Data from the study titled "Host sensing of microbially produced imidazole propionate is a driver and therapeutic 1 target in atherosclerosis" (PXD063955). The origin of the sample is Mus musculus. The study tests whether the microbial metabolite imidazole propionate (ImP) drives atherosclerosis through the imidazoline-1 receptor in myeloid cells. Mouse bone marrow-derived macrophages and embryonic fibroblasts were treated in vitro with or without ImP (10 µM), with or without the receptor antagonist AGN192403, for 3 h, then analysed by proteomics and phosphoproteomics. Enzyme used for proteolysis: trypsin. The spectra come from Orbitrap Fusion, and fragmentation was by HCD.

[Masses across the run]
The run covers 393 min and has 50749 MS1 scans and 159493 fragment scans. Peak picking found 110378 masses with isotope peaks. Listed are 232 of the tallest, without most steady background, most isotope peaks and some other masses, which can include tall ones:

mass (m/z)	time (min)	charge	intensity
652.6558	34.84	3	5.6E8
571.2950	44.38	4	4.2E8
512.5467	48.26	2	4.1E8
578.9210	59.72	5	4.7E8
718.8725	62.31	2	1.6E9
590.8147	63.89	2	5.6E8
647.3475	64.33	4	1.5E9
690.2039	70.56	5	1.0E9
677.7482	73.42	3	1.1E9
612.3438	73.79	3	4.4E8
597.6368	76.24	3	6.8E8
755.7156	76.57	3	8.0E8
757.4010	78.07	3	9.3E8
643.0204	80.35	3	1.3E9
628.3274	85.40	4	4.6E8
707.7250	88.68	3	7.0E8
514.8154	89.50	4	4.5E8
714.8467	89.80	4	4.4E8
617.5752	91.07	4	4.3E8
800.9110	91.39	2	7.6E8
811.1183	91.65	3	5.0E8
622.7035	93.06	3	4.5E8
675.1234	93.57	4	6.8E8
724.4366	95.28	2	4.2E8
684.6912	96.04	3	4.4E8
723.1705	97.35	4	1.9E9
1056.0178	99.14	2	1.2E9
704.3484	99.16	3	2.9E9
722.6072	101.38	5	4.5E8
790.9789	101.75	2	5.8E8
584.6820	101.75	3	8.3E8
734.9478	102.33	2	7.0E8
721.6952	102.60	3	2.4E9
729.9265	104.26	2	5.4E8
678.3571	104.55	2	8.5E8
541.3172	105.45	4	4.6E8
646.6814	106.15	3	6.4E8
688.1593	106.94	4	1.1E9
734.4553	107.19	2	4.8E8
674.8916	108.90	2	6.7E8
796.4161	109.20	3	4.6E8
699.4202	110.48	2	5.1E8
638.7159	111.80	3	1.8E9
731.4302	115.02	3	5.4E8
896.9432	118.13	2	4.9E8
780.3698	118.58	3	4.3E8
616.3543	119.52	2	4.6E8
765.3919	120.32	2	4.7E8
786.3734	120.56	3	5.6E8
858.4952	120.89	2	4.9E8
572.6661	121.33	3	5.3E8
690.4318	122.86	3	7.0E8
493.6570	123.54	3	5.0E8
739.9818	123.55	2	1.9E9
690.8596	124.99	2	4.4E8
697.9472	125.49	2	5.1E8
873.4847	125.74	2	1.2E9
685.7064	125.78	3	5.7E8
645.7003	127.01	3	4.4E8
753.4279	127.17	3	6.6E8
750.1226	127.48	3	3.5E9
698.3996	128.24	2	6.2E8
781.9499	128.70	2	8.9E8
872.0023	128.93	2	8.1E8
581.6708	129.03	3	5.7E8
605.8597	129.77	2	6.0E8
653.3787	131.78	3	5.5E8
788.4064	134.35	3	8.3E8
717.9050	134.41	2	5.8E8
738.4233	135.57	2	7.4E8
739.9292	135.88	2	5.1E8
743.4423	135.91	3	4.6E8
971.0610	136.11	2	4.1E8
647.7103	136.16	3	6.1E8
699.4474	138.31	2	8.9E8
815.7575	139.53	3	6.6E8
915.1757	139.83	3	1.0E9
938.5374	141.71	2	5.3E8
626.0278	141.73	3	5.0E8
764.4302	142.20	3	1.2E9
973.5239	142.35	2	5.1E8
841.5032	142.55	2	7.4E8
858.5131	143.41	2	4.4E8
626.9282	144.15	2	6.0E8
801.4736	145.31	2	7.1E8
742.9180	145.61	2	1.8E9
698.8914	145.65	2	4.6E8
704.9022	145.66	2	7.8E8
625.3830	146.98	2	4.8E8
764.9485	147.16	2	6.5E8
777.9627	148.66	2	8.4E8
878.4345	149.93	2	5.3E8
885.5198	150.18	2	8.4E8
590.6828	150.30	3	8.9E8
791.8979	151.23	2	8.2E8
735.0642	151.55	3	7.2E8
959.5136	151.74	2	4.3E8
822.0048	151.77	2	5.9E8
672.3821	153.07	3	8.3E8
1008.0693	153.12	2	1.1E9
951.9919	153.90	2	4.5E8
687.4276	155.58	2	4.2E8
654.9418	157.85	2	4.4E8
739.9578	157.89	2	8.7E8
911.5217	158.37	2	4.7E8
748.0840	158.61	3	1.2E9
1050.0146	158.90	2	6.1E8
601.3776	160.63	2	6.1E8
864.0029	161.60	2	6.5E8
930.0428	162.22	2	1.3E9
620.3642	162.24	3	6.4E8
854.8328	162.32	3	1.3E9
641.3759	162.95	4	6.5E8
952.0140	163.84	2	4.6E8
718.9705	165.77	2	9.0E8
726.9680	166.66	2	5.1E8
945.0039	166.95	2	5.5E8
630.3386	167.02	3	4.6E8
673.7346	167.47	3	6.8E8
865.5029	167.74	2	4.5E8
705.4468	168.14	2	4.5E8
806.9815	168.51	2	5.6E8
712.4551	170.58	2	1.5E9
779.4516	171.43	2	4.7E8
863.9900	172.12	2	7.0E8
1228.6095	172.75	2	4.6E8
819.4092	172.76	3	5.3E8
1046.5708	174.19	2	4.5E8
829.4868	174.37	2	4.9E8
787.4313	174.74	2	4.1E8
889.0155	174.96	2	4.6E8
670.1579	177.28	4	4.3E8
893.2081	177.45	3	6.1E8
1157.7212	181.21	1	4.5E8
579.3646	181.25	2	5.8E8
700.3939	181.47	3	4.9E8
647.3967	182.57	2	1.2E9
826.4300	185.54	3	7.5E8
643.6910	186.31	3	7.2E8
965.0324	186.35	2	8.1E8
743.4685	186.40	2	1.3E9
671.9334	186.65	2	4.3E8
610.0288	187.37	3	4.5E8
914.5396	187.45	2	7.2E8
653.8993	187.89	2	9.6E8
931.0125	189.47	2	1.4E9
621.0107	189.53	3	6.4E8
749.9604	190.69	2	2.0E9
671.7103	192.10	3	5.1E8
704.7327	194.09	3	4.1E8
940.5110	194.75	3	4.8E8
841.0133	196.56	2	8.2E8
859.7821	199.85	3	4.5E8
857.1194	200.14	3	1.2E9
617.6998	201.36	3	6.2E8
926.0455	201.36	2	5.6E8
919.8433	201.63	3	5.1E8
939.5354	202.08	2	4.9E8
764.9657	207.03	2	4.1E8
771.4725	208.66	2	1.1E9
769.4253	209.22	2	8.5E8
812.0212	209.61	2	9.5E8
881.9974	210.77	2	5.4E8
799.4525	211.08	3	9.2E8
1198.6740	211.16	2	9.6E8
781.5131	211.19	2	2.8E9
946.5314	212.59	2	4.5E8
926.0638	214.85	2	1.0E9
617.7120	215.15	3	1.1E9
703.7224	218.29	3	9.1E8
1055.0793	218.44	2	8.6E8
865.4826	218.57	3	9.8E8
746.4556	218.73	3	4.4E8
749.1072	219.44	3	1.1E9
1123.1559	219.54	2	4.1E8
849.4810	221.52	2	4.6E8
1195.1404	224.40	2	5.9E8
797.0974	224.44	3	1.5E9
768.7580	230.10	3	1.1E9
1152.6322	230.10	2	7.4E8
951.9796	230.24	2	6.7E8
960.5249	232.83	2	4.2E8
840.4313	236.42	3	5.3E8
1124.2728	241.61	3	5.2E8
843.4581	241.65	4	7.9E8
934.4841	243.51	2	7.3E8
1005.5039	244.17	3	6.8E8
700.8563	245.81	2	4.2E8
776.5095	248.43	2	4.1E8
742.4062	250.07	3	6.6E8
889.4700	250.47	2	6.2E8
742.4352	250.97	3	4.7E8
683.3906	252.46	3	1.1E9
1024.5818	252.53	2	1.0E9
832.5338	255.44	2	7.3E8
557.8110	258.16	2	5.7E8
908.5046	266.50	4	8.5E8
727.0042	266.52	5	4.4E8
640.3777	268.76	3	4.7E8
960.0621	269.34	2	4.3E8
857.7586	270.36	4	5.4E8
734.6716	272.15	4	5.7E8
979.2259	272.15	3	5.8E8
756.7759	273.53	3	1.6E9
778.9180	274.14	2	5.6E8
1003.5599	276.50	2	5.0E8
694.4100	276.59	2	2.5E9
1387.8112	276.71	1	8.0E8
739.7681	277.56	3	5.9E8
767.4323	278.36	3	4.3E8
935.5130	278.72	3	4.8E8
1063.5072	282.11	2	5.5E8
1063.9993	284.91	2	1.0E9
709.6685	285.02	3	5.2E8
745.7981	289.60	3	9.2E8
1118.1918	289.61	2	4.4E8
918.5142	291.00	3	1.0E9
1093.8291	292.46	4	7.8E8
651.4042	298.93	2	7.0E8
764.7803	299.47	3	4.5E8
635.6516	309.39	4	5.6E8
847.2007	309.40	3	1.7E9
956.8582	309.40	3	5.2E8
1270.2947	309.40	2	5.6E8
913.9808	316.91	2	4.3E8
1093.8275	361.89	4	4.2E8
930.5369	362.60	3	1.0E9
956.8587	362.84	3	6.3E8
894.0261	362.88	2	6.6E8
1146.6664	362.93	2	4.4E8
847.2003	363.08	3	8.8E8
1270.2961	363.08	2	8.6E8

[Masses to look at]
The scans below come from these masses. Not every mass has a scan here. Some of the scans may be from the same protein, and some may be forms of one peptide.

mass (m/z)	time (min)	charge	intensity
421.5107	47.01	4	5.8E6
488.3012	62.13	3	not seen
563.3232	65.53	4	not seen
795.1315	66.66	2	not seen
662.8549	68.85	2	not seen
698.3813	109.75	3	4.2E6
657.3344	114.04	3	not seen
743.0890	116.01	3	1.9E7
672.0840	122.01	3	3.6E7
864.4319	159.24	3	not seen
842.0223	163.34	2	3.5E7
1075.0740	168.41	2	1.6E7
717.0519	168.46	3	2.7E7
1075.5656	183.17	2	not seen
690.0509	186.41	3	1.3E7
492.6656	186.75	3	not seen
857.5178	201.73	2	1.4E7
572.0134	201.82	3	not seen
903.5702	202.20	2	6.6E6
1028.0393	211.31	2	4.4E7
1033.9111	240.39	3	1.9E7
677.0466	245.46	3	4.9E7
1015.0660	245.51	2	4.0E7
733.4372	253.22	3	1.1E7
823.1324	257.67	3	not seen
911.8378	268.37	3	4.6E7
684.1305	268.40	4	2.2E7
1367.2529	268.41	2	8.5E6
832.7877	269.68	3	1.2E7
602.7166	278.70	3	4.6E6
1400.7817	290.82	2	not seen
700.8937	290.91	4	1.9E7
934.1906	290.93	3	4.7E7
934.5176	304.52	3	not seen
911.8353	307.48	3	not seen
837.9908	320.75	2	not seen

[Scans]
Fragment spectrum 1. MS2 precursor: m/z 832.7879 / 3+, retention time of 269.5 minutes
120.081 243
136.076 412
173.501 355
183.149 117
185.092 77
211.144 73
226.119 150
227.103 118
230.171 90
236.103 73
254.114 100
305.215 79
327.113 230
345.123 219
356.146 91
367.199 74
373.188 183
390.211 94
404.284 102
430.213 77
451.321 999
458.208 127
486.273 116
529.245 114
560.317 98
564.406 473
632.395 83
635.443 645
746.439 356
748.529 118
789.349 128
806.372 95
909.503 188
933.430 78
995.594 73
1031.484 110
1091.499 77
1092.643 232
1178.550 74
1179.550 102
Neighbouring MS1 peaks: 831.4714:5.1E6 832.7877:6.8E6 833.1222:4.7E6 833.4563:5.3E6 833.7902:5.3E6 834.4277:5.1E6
ID: LGYAGNTEPQFIIPSC(cam)IAIK(tmtpro)
Probability correct: 0.90
From: Actin-related protein 3 (Actr3, Q99JY9)
Fragment ions: 451.321 y1; 564.406 y2; 635.443 y3; 748.529 y4; 995.594 y6; 1092.643 y7; 806.372 b8; 1031.484 b10; 1178.550 b11; 789.349 b8-17; 183.149 int IP-28; 185.092 int PS; 211.144 int IP; 226.119 int PQ; 227.103 int EP; 327.113 int PSC(cam)-18; 345.123 int PSC(cam); 373.188 int PQF; 458.208 int IPSC(cam); 486.273 int PQFI; 529.245 int PSC(cam)IA; 120.081 imm(F); 136.076 imm(Y); 305.215 intact tag; 1179.550 b11 isotope

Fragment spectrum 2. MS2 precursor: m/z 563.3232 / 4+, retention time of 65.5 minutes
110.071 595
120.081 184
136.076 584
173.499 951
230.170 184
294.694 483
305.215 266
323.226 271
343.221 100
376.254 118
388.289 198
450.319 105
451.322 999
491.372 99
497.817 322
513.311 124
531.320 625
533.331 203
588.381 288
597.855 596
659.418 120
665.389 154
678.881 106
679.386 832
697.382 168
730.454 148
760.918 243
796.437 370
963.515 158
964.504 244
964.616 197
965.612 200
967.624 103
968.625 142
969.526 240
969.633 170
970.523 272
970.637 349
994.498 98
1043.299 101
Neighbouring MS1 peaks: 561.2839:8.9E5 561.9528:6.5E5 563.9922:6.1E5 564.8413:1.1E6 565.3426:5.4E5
ID: (tmtpro)-AK(tmtpro)ADAEYYAAHK(tmtpro)
Probability correct: 0.99
From: Erlin-1 (Erlin1, Q91X78)
Fragment ions: 451.322 y1; 588.381 y2; 294.694 y2^2; 659.418 y3; 730.454 y4; 376.254 b1; 497.817 b4^2; 533.331 b5^2; 597.855 b6^2; 679.386 b7^2; 760.918 b8^2; 796.437 b9^2; 110.071 imm(H); 136.076 imm(Y); 305.215 intact tag

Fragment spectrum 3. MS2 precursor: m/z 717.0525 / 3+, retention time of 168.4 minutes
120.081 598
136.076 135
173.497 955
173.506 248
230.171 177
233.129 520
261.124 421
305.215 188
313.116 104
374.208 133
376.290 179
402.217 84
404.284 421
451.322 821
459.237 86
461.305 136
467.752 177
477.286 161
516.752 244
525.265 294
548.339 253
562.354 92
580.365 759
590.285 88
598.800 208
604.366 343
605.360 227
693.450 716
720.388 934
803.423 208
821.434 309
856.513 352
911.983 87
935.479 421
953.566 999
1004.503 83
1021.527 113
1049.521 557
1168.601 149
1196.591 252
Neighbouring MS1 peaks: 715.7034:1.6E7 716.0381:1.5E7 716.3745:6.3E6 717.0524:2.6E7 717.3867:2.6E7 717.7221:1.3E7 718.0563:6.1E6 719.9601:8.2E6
ID: (tmtpro)-VGSGDTNNFPYLEK(tmtpro)
Probability correct: 0.99
From: N-acetylneuraminate-9-phosphate synthase (Nans, Q99J77)
Fragment ions: 451.322 y1; 580.365 y2; 693.450 y3; 856.513 y4; 953.566 y5; 477.286 y5^2; 404.284 b1; 461.305 b2; 548.339 b3; 605.360 b4; 720.388 b5; 821.434 b6; 935.479 b7; 1049.521 b8; 1196.591 b9; 562.354 y2-18; 803.423 b6-18; 376.290 a1; 1021.527 a8; 1168.601 a9; 233.129 int PY-28; 261.124 int PY; 374.208 int PYL; 120.081 imm(F); 136.076 imm(Y); 305.215 intact tag

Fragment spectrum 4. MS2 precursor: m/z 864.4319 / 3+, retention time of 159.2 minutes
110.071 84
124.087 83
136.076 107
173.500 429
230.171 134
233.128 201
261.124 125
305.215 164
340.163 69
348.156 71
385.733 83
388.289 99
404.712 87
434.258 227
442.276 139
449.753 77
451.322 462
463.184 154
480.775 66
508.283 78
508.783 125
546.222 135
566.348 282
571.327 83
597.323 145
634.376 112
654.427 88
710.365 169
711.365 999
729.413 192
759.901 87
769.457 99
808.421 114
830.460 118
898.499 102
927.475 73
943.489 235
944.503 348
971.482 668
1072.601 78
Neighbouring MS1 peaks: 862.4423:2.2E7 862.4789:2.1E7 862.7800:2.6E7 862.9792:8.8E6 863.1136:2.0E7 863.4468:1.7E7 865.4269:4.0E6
ID: (tmtpro)-EYNPYPYSDTINTYDK(tmtpro)
Probability correct: 0.99
From: CLIP-associating protein 1 (Clasp1, Q80TV8)
Fragment ions: 451.322 y1; 566.348 y2; 729.413 y3; 830.460 y4; 944.503 y5; 434.258 b1; 597.323 b2; 711.365 b3; 808.421 b4; 971.482 b5; 927.475 y5-17; 943.489 a5; 233.128 int PY-28; 261.124 int PY; 348.156 int PYS; 463.184 int PYSD; 136.076 imm(Y); 305.215 intact tag

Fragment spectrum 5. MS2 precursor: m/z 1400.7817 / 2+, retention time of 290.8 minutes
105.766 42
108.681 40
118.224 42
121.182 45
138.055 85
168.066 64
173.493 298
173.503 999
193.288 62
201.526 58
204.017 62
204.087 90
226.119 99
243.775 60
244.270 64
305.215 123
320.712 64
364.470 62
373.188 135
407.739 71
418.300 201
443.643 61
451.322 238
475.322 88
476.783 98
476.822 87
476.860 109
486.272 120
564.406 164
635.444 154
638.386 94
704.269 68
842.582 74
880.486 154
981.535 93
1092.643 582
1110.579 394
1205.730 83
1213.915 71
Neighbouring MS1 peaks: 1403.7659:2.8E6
Compared with scan 1, this peptide measures about 304.21 Da heavier. Shared peaks include scan 1's y1, y2, y3 and y7. Shifted by that mass: scan 1's b8 to 1110.579.
ID: (tmtpro)-LGYAGNTEPQFIIPSC(cam)IAIK(tmtpro)
Probability correct: 0.99
From: Actin-related protein 3 (Actr3, Q99JY9)
Fragment ions: 451.322 y1; 564.406 y2; 635.444 y3; 1092.643 y7; 1205.730 y8; 418.300 b1; 475.322 b2; 638.386 b3; 880.486 b6; 981.535 b7; 1110.579 b8; 226.119 int PQ; 373.188 int PQF; 486.272 int PQFI; 305.215 intact tag

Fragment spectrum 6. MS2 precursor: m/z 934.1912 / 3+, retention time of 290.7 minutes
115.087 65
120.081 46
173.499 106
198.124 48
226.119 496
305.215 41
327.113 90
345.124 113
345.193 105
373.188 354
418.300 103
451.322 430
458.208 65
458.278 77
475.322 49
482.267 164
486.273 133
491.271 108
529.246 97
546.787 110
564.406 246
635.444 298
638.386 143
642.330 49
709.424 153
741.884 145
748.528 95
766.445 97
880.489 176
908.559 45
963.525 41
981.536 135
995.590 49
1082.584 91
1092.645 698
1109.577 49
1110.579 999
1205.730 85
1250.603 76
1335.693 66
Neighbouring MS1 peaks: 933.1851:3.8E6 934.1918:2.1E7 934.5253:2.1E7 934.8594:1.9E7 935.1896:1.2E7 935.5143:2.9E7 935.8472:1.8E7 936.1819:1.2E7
The same neutral mass as scan 5, at another charge and at about the same time. Recurring here: scan 5's b6, b7, b8, y1, y2, y3, y7 and y8.
ID: (tmtpro)-LGYAGNTEPQFIIPSC(cam)IAIK(tmtpro)
Probability correct: 0.99
From: Actin-related protein 3 (Actr3, Q99JY9)
Fragment ions: 451.322 y1; 564.406 y2; 635.444 y3; 748.528 y4; 908.559 y5; 995.590 y6; 1092.645 y7; 1205.730 y8; 418.300 b1; 475.322 b2; 638.386 b3; 709.424 b4; 766.445 b5; 880.489 b6; 981.536 b7; 1110.579 b8; 1335.693 b10; 963.525 b7-18; 1082.584 a8; 198.124 int PQ-28; 226.119 int PQ; 327.113 int PSC(cam)-18; 345.124 int PSC(cam); 373.188 int PQF; 458.208 int IPSC(cam); 486.273 int PQFI; 529.246 int PSC(cam)IA; 642.330 int PSC(cam)IAI; 120.081 imm(F); 305.215 intact tag

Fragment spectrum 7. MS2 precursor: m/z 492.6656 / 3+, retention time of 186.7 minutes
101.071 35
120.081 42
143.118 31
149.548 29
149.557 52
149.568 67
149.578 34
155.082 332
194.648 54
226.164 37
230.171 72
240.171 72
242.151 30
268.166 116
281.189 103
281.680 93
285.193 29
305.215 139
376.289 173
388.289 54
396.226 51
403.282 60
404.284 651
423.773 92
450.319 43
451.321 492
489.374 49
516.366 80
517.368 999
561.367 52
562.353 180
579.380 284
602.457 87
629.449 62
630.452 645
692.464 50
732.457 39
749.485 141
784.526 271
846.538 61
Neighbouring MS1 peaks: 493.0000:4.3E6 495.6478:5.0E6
ID: (tmtpro)-VLLPGLQK(tmtpro)
Probability correct: 0.99
From: Fumarate hydratase, mitochondrial (Fh, P97807)
Fragment ions: 451.321 y1; 226.164 y1^2; 579.380 y2; 692.464 y3; 749.485 y4; 846.538 y5; 423.773 y5^2; 404.284 b1; 517.368 b2; 630.452 b3; 784.526 b5; 561.367 y2-18; 562.353 y2-17; 281.680 y2-17^2; 732.457 y4-17; 376.289 a1; 489.374 a2; 602.457 a3; 155.082 int PG; 242.151 int LQ; 268.166 int LPG; 396.226 int PGLQ; 101.071 imm(Q); 305.215 intact tag

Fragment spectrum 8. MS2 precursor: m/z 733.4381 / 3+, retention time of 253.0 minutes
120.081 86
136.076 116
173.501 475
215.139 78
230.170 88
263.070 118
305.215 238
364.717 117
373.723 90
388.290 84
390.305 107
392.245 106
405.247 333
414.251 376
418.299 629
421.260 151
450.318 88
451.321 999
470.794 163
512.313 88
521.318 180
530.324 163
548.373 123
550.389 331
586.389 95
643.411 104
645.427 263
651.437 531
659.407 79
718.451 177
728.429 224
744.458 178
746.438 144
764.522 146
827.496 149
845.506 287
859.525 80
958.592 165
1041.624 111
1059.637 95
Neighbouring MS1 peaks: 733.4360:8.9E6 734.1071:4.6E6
ID: (tmtpro)-IPAGTTLTLDM(ox)LTVK(tmtpro)
Probability correct: 0.99
From: N-acetylneuraminate-9-phosphate synthase (Nans, Q99J77)
Fragment ions: 451.321 y1; 550.389 y2; 651.437 y3; 764.522 y4; 418.299 b1; 586.389 b3; 643.411 b4; 744.458 b5; 845.506 b6; 958.592 b7; 1059.637 b8; 827.496 b6-18; 1041.624 b8-18; 390.305 a1; 215.139 int TL; 263.070 int DM(ox); 305.215 intact tag

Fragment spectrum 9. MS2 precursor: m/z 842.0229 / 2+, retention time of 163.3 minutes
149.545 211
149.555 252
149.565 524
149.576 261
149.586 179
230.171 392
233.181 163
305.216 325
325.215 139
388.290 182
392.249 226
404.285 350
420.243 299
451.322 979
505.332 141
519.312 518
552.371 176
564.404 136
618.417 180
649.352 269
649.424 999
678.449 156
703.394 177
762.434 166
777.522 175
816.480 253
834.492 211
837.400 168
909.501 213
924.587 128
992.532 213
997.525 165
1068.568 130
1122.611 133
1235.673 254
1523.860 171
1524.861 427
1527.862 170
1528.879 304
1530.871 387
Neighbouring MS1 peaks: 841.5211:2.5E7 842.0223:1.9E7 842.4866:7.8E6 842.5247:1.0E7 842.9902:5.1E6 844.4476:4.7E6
ID: (tmtpro)-VSELTERLK(tmtpro)
Probability correct: 0.60
Other possibilities: something unlisted - 0.40
From: EMI domain-containing protein 1 (Emid1, Q91VF5), if the peptide is right
Fragment ions: 451.322 y1; 564.404 y2; 404.285 b1; 834.492 b5; 816.480 b5-18; 305.216 intact tag

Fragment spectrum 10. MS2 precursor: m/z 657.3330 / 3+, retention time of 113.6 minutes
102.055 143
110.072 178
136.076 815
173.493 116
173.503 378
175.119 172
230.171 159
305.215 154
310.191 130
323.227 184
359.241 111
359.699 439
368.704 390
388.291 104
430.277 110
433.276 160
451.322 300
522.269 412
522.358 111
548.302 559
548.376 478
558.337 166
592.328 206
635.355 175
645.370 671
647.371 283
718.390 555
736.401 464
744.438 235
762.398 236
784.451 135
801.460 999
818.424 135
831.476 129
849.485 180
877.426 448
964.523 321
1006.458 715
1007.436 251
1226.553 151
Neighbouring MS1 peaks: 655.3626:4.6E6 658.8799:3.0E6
ID: (tmtpro)-QDVDDEYGVSQALAR
Probability correct: 0.99
From: SWI/SNF-related matrix-associated actin-dependent regulator of chromatin subfamily A member 4 (Smarca4, Q3TKT4)
Fragment ions: 175.119 y1; 359.241 y3; 430.277 y4; 558.337 y5; 645.370 y6; 744.438 y7; 801.460 y8; 964.523 y9; 433.276 b1; 548.302 b2; 647.371 b3; 762.398 b4; 877.426 b5; 1226.553 b8; 102.055 imm(E); 136.076 imm(Y); 305.215 intact tag

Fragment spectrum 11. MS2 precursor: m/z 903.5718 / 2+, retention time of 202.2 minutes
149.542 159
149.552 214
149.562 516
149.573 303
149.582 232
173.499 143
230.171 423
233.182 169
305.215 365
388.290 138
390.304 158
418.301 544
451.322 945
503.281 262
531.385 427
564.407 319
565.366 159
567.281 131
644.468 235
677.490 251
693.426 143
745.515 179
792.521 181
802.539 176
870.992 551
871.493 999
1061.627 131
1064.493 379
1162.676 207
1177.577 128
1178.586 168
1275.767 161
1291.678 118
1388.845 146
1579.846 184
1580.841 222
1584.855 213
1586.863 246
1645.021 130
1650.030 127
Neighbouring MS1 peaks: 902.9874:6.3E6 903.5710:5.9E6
ID: (tmtpro)-LLLTGTPLQNK(tmtpro)
Probability correct: 0.75
Other possibilities: (tmtpro)-ILLTGTPLQNK(tmtpro) - 0.20
I/L variants: identical fragment masses.
From: SWI/SNF-related matrix-associated actin-dependent regulator of chromatin subfamily A member 4 (Smarca4, Q3TKT4) (or a close relative)
Fragment ions (best match): 451.322 y1; 565.366 y2; 693.426 y3; 1061.627 y7; 1162.676 y8; 1275.767 y9; 1388.845 y10; 418.301 b1; 531.385 b2; 644.468 b3; 745.515 b4; 802.539 b5; 390.304 a1; 305.215 intact tag

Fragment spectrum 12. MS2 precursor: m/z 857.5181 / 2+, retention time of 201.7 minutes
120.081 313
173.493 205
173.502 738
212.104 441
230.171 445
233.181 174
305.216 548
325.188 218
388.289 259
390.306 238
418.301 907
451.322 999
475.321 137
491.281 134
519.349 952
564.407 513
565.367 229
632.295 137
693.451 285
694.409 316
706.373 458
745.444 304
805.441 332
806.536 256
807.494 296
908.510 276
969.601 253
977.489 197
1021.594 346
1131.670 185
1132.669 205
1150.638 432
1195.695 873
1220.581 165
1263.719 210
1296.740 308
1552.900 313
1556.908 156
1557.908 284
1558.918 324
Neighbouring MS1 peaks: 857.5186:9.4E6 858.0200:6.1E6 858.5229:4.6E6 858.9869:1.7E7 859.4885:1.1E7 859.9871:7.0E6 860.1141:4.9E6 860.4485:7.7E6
ID: (tmtpro)-LTPEYLELK(tmtpro)
Probability correct: 0.99
From: Erlin-1 (Erlin1, Q91X78)
Fragment ions: 451.322 y1; 564.407 y2; 693.451 y3; 806.536 y4; 969.601 y5; 1195.695 y7; 1296.740 y8; 418.301 b1; 519.349 b2; 745.444 b4; 908.510 b5; 1021.594 b6; 1150.638 b7; 1263.719 b8; 390.306 a1; 632.295 int PEYLE; 305.216 intact tag
Likely interfering peptide: (tmtpro)-DATNVGDEGGFAPNILENK(tmtpro) (3+, m/z 857.12): 491.281 b2; 565.367 y2; 694.409 y3; 706.373 b4; 805.441 b5; 807.494 y4; 977.489 b7; 1131.670 y7; 1220.581 b10

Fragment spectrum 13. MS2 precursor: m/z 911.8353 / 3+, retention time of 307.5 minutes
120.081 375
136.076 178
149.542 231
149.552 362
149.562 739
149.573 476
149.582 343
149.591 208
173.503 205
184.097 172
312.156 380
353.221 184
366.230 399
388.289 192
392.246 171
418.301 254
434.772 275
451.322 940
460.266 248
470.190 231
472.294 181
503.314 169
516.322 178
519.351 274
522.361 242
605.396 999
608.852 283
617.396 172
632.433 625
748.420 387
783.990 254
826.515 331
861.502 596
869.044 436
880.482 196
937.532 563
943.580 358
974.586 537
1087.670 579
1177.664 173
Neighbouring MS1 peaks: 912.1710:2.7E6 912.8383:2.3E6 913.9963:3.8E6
ID: (tmtpro)-SGLGELILPENEPGSSIMPGK(tmtpro)
Probability correct: 0.90
From: Fumarate hydratase, mitochondrial (Fh, P97807)
Fragment ions: 451.322 y1; 605.396 y3; 1177.664 y9; 392.246 b1; 748.420 b5; 861.502 b6; 974.586 b7; 1087.670 b8; 460.266 y6-17^2; 470.190 int PENE

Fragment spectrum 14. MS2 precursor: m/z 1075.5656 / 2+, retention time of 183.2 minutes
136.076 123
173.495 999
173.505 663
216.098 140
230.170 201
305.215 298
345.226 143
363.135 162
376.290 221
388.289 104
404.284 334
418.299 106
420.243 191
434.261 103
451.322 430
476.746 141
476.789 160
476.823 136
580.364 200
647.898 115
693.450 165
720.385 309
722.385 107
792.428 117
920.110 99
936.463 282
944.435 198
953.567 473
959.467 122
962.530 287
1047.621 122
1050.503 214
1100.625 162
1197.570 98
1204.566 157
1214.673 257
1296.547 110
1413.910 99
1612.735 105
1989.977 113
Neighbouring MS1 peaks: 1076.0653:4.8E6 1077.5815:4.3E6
Compared with scan 3, the neutral mass is about 0.98 Da heavier. Shared peaks include scan 3's b1, b5, y1, y2, y3 and y5. Shifted by that mass: scan 3's b7 to 936.463, b8 to 1050.503, b9 to 1197.570.
ID: (tmtpro)-VGSGDTN(deam)NFPYLEK(tmtpro)
Probability correct: 0.98
From: N-acetylneuraminate-9-phosphate synthase (Nans, Q99J77)
Fragment ions: 451.322 y1; 580.364 y2; 693.450 y3; 953.567 y5; 1100.625 y6; 1214.673 y7; 404.284 b1; 720.385 b5; 936.463 b7; 1050.503 b8; 1197.570 b9; 376.290 a1; 136.076 imm(Y); 305.215 intact tag

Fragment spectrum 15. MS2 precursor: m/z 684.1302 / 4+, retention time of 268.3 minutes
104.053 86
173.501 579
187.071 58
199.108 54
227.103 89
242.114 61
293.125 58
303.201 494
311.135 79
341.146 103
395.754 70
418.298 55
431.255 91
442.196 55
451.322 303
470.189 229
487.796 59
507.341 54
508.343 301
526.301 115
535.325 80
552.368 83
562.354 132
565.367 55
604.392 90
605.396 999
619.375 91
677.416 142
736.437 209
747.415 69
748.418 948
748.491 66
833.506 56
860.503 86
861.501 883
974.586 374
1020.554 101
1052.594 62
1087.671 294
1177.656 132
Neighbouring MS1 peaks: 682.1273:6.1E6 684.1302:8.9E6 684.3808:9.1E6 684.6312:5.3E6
Same neutral mass as scan 13, in a different charge state, but 39 min earlier. The peaks in common include that scan's b5, b6, b7, b8, y1, y3 and y9.
ID: (tmtpro)-SGLGELILPENEPGSSIMPGK(tmtpro)
Probability correct: 0.99
From: Fumarate hydratase, mitochondrial (Fh, P97807)
Fragment ions: 451.322 y1; 508.343 y2; 605.396 y3; 303.201 y3^2; 736.437 y4; 1177.656 y9; 562.354 b3; 619.375 b4; 748.418 b5; 861.501 b6; 974.586 b7; 1087.671 b8; 431.255 b2-18; 833.506 a6; 187.071 int GE; 199.108 int PE-28; 227.103 int PE; 242.114 int PGS; 341.146 int PEN; 470.189 int PENE; 104.053 imm(M)

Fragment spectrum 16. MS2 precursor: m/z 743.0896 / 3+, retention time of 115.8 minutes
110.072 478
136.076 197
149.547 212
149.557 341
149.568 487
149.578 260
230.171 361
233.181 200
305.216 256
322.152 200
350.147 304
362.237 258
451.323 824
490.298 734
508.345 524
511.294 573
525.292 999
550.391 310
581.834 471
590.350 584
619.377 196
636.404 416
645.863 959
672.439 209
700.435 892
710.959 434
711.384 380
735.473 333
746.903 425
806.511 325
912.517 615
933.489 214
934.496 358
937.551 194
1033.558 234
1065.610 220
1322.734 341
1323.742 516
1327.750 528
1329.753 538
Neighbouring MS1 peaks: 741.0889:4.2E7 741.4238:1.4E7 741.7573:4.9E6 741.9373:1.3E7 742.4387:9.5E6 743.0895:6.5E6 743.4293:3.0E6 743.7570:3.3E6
ID: (tmtpro)-GQPLPDHLQMAVQGK(tmtpro)
Probability correct: 0.99
From: SWI/SNF-related matrix-associated actin-dependent regulator of chromatin subfamily A member 4 (Smarca4, Q3TKT4)
Fragment ions: 451.323 y1; 508.345 y2; 636.404 y3; 735.473 y4; 806.511 y5; 937.551 y6; 1065.610 y7; 362.237 b1; 490.298 b2; 700.435 b4; 912.517 b6; 525.292 b7^2; 581.834 b8^2; 645.863 b9^2; 711.384 b10^2; 746.903 b11^2; 619.377 y3-17; 672.439 a4; 350.147 int PDH; 110.072 imm(H); 305.216 intact tag

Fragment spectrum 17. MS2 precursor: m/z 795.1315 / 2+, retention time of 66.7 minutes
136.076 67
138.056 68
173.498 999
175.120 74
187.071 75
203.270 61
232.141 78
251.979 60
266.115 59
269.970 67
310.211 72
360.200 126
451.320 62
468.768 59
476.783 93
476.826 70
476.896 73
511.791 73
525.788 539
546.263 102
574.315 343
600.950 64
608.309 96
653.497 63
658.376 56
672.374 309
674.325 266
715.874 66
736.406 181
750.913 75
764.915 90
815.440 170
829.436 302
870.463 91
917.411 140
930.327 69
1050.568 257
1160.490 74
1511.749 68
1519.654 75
ID: not identified

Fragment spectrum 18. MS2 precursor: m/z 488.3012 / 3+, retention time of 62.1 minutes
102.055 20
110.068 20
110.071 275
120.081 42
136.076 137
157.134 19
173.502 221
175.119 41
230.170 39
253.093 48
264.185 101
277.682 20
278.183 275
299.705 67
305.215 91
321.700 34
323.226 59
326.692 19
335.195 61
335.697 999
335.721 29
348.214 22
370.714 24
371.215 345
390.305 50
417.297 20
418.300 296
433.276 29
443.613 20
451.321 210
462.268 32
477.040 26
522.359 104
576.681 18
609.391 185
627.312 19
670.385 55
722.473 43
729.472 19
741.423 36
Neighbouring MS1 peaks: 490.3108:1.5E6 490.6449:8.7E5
ID: (tmtpro)-LHDALSAK(tmtpro)
Probability correct: 0.99
From: Fumarate hydratase, mitochondrial (Fh, P97807)
Fragment ions: 451.321 y1; 522.359 y2; 609.391 y3; 722.473 y4; 418.300 b1; 278.183 b2^2; 670.385 b3; 335.697 b3^2; 741.423 b4; 371.215 b4^2; 326.692 b3-18^2; 462.268 b6-18^2; 390.305 a1; 253.093 int HD; 110.071 imm(H); 305.215 intact tag

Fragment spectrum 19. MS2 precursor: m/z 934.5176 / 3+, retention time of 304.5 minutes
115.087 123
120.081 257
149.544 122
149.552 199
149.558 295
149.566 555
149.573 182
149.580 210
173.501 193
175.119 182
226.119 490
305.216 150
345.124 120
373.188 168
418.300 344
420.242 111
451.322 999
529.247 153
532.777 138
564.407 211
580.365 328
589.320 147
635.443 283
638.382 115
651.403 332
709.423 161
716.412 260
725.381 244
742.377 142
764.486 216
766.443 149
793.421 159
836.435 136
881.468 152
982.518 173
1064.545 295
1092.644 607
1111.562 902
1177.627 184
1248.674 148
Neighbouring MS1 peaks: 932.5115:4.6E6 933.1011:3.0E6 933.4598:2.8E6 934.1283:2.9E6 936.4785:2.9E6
Compared with scan 6, the neutral mass is about 0.98 Da heavier. The peaks in common include scan 6's b1, b3, b4, b5, y1, y2, y3 and y7. Moved by the same mass: that scan's b6 to 881.468, b7 to 982.518, b8 to 1111.562.
ID: (tmtpro)-LGYAGN(deam)TEPQFIIPSC(cam)IAIK(tmtpro)
Probability correct: 0.99
From: Actin-related protein 3 (Actr3, Q99JY9)
Fragment ions: 451.322 y1; 564.407 y2; 635.443 y3; 1092.644 y7; 418.300 b1; 638.382 b3; 709.423 b4; 766.443 b5; 881.468 b6; 982.518 b7; 1111.562 b8; 651.403 y9-17^2; 226.119 int PQ; 345.124 int PSC(cam); 373.188 int PQF; 529.247 int PSC(cam)IA; 120.081 imm(F); 305.216 intact tag

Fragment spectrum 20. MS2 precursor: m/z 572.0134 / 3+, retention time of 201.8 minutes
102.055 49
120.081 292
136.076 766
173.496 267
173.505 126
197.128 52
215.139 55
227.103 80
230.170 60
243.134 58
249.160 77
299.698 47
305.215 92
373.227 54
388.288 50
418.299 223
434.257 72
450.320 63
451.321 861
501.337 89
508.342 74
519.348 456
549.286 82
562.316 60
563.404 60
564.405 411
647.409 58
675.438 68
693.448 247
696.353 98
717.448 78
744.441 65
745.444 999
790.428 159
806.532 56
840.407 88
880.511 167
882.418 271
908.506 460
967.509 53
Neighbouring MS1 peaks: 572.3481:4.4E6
The same neutral mass as scan 12, in a different charge state and at about the same time. Shared peaks include that scan's b1, b2, b4, b5, y1, y2, y3 and y4.
ID: (tmtpro)-LTPEYLELK(tmtpro)
Probability correct: 0.99
From: Erlin-1 (Erlin1, Q91X78)
Fragment ions: 451.321 y1; 564.405 y2; 693.448 y3; 806.532 y4; 418.299 b1; 519.348 b2; 745.444 b4; 908.506 b5; 675.438 y3-18; 501.337 b2-18; 717.448 a4; 880.511 a5; 215.139 int LE-28; 227.103 int PE; 243.134 int LE; 102.055 imm(E); 136.076 imm(Y); 305.215 intact tag

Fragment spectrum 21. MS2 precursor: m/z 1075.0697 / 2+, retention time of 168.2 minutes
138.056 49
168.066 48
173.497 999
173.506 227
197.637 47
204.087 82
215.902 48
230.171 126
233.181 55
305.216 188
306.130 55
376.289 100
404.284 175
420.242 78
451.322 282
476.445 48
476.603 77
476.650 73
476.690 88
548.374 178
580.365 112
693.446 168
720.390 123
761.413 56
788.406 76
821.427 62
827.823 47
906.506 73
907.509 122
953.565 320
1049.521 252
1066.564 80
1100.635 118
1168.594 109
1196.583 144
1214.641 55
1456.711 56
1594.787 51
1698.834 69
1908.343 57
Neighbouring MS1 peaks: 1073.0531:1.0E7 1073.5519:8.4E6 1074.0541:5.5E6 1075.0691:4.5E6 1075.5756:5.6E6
Same neutral mass as scan 3, at another charge and at about the same time. The peaks in common include that scan's b5, b6, b8, b9, y1, y2, y3 and y5.
ID: (tmtpro)-VGSGDTNNFPYLEK(tmtpro)
Probability correct: 0.99
From: N-acetylneuraminate-9-phosphate synthase (Nans, Q99J77)
Fragment ions: 451.322 y1; 580.365 y2; 693.446 y3; 953.565 y5; 1100.635 y6; 404.284 b1; 720.390 b5; 821.427 b6; 1049.521 b8; 1196.583 b9; 1456.711 b11; 1698.834 b13; 376.289 a1; 1168.594 a9; 1066.564 precursor-17^2; 305.216 intact tag

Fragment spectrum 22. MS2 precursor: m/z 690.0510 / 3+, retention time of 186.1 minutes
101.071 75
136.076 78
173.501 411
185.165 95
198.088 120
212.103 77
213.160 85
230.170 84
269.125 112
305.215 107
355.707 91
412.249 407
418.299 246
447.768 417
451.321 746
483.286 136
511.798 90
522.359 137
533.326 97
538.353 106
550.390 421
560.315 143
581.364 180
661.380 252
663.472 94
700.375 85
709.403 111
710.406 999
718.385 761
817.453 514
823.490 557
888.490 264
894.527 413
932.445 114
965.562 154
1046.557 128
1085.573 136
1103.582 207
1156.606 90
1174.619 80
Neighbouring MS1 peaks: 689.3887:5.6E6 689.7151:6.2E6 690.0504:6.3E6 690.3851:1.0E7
ID: (tmtpro)-IYELAAGGTAVGTGLNTR
Probability correct: 0.99
From: Fumarate hydratase, mitochondrial (Fh, P97807)
Fragment ions: 560.315 y5; 718.385 y7; 817.453 y8; 888.490 y9; 1046.557 y11; 1103.582 y12; 1174.619 y13; 418.299 b1; 581.364 b2; 710.406 b3; 823.490 b4; 894.527 b5; 965.562 b6; 700.375 y7-18; 1085.573 y12-18; 1156.606 y13-18; 136.076 imm(Y); 305.215 intact tag

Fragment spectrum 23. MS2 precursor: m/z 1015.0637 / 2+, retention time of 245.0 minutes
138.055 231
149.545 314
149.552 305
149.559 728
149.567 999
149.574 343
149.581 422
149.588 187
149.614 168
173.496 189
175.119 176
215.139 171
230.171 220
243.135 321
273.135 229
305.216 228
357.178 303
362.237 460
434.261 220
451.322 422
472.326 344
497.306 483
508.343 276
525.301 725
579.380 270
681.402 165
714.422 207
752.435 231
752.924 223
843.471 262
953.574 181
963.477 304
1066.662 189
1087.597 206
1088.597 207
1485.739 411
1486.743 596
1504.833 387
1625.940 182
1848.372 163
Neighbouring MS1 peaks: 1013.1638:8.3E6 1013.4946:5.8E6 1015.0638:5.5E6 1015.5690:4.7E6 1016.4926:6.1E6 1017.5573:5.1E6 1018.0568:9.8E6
ID: (tmtpro)-GYPPEDIFNLAGK(tmtpro)
Probability correct: 0.99
From: N-acetylneuraminate-9-phosphate synthase (Nans, Q99J77)
Fragment ions: 451.322 y1; 508.343 y2; 579.380 y3; 953.574 y6; 1066.662 y7; 1504.833 y11; 752.924 y11^2; 362.237 b1; 525.301 b2; 963.477 b6; 497.306 a2; 305.216 intact tag

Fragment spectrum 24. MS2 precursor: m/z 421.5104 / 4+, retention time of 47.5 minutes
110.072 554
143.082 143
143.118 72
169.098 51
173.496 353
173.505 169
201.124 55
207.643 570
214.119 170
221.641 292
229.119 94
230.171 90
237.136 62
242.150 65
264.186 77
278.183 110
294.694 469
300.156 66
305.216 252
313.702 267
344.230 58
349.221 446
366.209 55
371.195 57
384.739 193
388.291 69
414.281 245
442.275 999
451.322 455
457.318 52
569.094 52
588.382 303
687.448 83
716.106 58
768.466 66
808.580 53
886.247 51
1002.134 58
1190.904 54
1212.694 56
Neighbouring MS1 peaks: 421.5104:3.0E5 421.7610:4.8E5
ID: (tmtpro)-HIAAAVEVHK(tmtpro)
Probability correct: 0.99
From: Fumarate hydratase, mitochondrial (Fh, P97807)
Fragment ions: 451.322 y1; 588.382 y2; 294.694 y2^2; 687.448 y3; 344.230 y3^2; 442.275 b1; 221.641 b1^2; 278.183 b2^2; 313.702 b3^2; 349.221 b4^2; 768.466 b5; 384.739 b5^2; 414.281 a1; 143.082 int AA; 201.124 int VE-28; 214.119 int AAA; 229.119 int VE; 237.136 int VH; 242.150 int AAV; 300.156 int AVE; 371.195 int AAVE; 110.072 imm(H); 305.216 intact tag

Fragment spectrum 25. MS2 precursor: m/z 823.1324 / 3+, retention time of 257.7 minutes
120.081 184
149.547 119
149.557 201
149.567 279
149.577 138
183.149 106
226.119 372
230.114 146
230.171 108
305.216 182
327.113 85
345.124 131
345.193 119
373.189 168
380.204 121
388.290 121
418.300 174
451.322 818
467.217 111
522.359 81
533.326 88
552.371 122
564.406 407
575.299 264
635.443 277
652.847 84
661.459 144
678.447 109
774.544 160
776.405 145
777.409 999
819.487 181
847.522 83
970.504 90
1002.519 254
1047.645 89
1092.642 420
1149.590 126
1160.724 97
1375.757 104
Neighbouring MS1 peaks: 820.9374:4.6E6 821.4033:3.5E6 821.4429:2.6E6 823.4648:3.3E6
Against scan 1, the neutral mass is about 28.97 Da lighter. Shared peaks include scan 1's y1, y2, y3 and y7. Moved by the same mass: that scan's b8 to 777.409 (b5 here), b10 to 1002.519 (b7 here), b11 to 1149.590 (b8 here).
ID: (tmtpro)-AGNTEPQFIIPSC(cam)IAIK(tmtpro)
Probability correct: 0.90
From: Actin-related protein 3 (Actr3, Q99JY9)
Fragment ions: 451.322 y1; 564.406 y2; 635.443 y3; 1092.642 y7; 777.409 b5; 1002.519 b7; 1149.590 b8; 1375.757 b10; 226.119 int PQ; 327.113 int PSC(cam)-18; 345.124 int PSC(cam); 373.189 int PQF; 120.081 imm(F); 305.216 intact tag

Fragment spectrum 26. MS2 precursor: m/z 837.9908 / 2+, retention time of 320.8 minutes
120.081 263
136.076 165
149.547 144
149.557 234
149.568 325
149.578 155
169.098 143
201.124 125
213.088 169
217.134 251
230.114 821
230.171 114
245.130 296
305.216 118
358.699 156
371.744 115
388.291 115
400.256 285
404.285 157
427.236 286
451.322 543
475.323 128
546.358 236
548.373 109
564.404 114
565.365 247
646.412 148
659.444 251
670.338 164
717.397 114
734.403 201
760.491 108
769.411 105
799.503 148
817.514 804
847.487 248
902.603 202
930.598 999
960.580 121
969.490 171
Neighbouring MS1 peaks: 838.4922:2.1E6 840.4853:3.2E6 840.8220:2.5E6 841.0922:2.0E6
ID: (tmtpro)-VAALTGLPFVTAPN
Probability correct: 0.99
From: Fumarate hydratase, mitochondrial (Fh, P97807)
Fragment ions: 230.114 y2; 404.285 b1; 475.323 b2; 546.358 b3; 659.444 b4; 760.491 b5; 817.514 b6; 930.598 b7; 213.088 y2-17; 799.503 b6-18; 902.603 a7; 169.098 int AP; 201.124 int VT; 217.134 int PF-28; 245.130 int PF; 120.081 imm(F); 305.216 intact tag

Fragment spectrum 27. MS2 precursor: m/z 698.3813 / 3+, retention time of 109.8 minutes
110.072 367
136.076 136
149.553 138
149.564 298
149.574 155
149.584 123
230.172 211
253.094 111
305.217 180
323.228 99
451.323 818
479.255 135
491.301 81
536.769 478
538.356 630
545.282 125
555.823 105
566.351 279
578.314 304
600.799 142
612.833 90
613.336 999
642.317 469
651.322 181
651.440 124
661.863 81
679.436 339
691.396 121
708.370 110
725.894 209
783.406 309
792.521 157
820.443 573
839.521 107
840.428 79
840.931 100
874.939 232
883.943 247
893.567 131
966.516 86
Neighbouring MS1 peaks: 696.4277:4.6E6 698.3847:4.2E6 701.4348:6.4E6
ID: (tmtpro)-SADLEHDQTLLDK(tmtpro)
Probability correct: 0.99
From: CLIP-associating protein 1 (Clasp1, Q80TV8)
Fragment ions: 451.323 y1; 566.351 y2; 679.436 y3; 792.521 y4; 893.567 y5; 578.314 b3; 691.396 b4; 820.443 b5; 479.255 b6^2; 536.769 b7^2; 600.799 b8^2; 651.322 b9^2; 642.317 b9-18^2; 253.094 int HD; 110.072 imm(H); 305.217 intact tag

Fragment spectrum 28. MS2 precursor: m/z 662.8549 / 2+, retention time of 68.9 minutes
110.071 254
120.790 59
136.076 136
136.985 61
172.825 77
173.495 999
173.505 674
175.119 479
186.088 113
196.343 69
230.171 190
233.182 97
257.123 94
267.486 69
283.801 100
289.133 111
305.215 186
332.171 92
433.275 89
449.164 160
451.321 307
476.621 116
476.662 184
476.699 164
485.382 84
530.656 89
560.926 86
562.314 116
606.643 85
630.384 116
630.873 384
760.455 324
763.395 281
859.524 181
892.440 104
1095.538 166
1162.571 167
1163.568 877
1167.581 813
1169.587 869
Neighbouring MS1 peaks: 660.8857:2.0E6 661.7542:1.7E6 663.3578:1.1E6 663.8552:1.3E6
ID: (tmtpro)-QEVVVC(cam)MR
Probability correct: 0.99
From: SWI/SNF-related matrix-associated actin-dependent regulator of chromatin subfamily A member 4 (Smarca4, Q3TKT4)
Fragment ions: 175.119 y1; 763.395 y6; 892.440 y7; 433.275 b1; 562.314 b2; 760.455 b4; 859.524 b5; 289.133 y2-17; 449.164 y3-17; 305.215 intact tag

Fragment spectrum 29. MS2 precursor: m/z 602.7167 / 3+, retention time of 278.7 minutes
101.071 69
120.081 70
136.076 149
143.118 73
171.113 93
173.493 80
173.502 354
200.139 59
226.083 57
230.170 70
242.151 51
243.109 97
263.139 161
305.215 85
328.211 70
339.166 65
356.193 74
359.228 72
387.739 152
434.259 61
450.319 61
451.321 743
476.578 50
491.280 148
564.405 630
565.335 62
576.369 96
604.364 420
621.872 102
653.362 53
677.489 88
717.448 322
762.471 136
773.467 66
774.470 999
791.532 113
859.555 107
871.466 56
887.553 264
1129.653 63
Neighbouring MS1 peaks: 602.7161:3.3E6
ID: (tmtpro)-EGLLGLQNLLK(tmtpro)
Probability correct: 0.99
From: CLIP-associating protein 1 (Clasp1, Q80TV8) (or a close relative)
Fragment ions: 451.321 y1; 564.405 y2; 677.489 y3; 791.532 y4; 434.259 b1; 491.280 b2; 604.364 b3; 717.448 b4; 774.470 b5; 887.553 b6; 1129.653 b8; 576.369 a3; 859.555 a6; 143.118 int GL-28; 171.113 int GL; 242.151 int LQ; 243.109 int QN; 356.193 int LQN; 101.071 imm(Q); 305.215 intact tag

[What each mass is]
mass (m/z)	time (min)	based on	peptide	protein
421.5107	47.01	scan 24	(tmtpro)-HIAAAVEVHK(tmtpro)	Fh
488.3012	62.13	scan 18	(tmtpro)-LHDALSAK(tmtpro)	Fh
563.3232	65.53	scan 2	(tmtpro)-AK(tmtpro)ADAEYYAAHK(tmtpro)	Erlin1
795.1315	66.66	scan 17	unknown	-
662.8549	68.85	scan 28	(tmtpro)-QEVVVC(cam)MR	Smarca4
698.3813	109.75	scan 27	(tmtpro)-SADLEHDQTLLDK(tmtpro)	Clasp1
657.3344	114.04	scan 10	(tmtpro)-QDVDDEYGVSQALAR	Smarca4
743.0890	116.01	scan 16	(tmtpro)-GQPLPDHLQMAVQGK(tmtpro)	Smarca4
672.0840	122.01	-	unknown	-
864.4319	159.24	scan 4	(tmtpro)-EYNPYPYSDTINTYDK(tmtpro)	Clasp1
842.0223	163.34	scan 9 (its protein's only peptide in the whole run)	(tmtpro)-VSELTERLK(tmtpro) (uncertain)	Emid1, if the peptide is right (rests on one peptide)
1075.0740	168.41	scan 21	(tmtpro)-VGSGDTNNFPYLEK(tmtpro)	Nans
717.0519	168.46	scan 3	(tmtpro)-VGSGDTNNFPYLEK(tmtpro)	Nans
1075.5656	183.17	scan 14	(tmtpro)-VGSGDTN(deam)NFPYLEK(tmtpro)	Nans
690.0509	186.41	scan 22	(tmtpro)-IYELAAGGTAVGTGLNTR	Fh
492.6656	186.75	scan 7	(tmtpro)-VLLPGLQK(tmtpro)	Fh
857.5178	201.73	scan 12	(tmtpro)-LTPEYLELK(tmtpro)	Erlin1
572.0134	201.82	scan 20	(tmtpro)-LTPEYLELK(tmtpro)	Erlin1
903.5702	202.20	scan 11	(tmtpro)-LLLTGTPLQNK(tmtpro) (I or L uncertain)	Smarca4 (or a close relative)
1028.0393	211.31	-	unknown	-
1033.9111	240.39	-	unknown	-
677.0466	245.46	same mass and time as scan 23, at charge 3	(tmtpro)-GYPPEDIFNLAGK(tmtpro)	Nans
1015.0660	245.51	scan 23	(tmtpro)-GYPPEDIFNLAGK(tmtpro)	Nans
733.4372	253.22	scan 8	(tmtpro)-IPAGTTLTLDM(ox)LTVK(tmtpro)	Nans
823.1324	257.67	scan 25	(tmtpro)-AGNTEPQFIIPSC(cam)IAIK(tmtpro)	Actr3
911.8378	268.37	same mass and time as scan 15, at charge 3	(tmtpro)-SGLGELILPENEPGSSIMPGK(tmtpro)	Fh
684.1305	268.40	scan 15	(tmtpro)-SGLGELILPENEPGSSIMPGK(tmtpro)	Fh
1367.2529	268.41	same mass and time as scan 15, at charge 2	(tmtpro)-SGLGELILPENEPGSSIMPGK(tmtpro)	Fh
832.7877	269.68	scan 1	LGYAGNTEPQFIIPSC(cam)IAIK(tmtpro)	Actr3
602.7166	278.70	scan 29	(tmtpro)-EGLLGLQNLLK(tmtpro)	Clasp1 (or a close relative)
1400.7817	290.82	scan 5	(tmtpro)-LGYAGNTEPQFIIPSC(cam)IAIK(tmtpro)	Actr3
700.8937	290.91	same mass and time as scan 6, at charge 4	(tmtpro)-LGYAGNTEPQFIIPSC(cam)IAIK(tmtpro)	Actr3
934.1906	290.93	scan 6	(tmtpro)-LGYAGNTEPQFIIPSC(cam)IAIK(tmtpro)	Actr3
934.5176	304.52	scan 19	(tmtpro)-LGYAGN(deam)TEPQFIIPSC(cam)IAIK(tmtpro)	Actr3
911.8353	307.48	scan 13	(tmtpro)-SGLGELILPENEPGSSIMPGK(tmtpro)	Fh
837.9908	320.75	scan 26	(tmtpro)-VAALTGLPFVTAPN	Fh

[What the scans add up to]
- Scans 1, 5, 6, 19 and 25: 2 peptides of Actin-related protein 3 (Actr3, Q99JY9). These scans cover residues 19-38 of its 418 residues.
- Scans 2, 12 and 20: 2 peptides of Erlin-1 (Erlin1, Q91X78). These scans cover residues 258-269 and 278-286 of its 348 residues.
- Scans 3, 8, 14, 21 and 23: 3 peptides of N-acetylneuraminate-9-phosphate synthase (Nans, Q99J77). These scans cover residues 132-145, 301-315 and 321-333 of its 359 residues.
- Scans 4, 27 and 29: 3 peptides of CLIP-associating protein 1 (Clasp1, Q80TV8). These scans cover residues 37-49, 871-881 and 1260-1275 of its 1535 residues. 1 of the peptides could also come from a close relative.
- Scans 7, 13, 15, 18, 22, 24 and 26: 6 peptides of Fumarate hydratase, mitochondrial (Fh, P97807). These scans cover residues 193-218, 266-283, 294-307 and 348-368 of its 507 residues.
- Scans 10, 11, 16 and 28: 4 peptides of SWI/SNF-related matrix-associated actin-dependent regulator of chromatin subfamily A member 4 (Smarca4, Q3TKT4). These scans cover residues 193-207, 418-425, 712-726 and 907-917 of its 1613 residues. 1 of the peptides could also come from a close relative.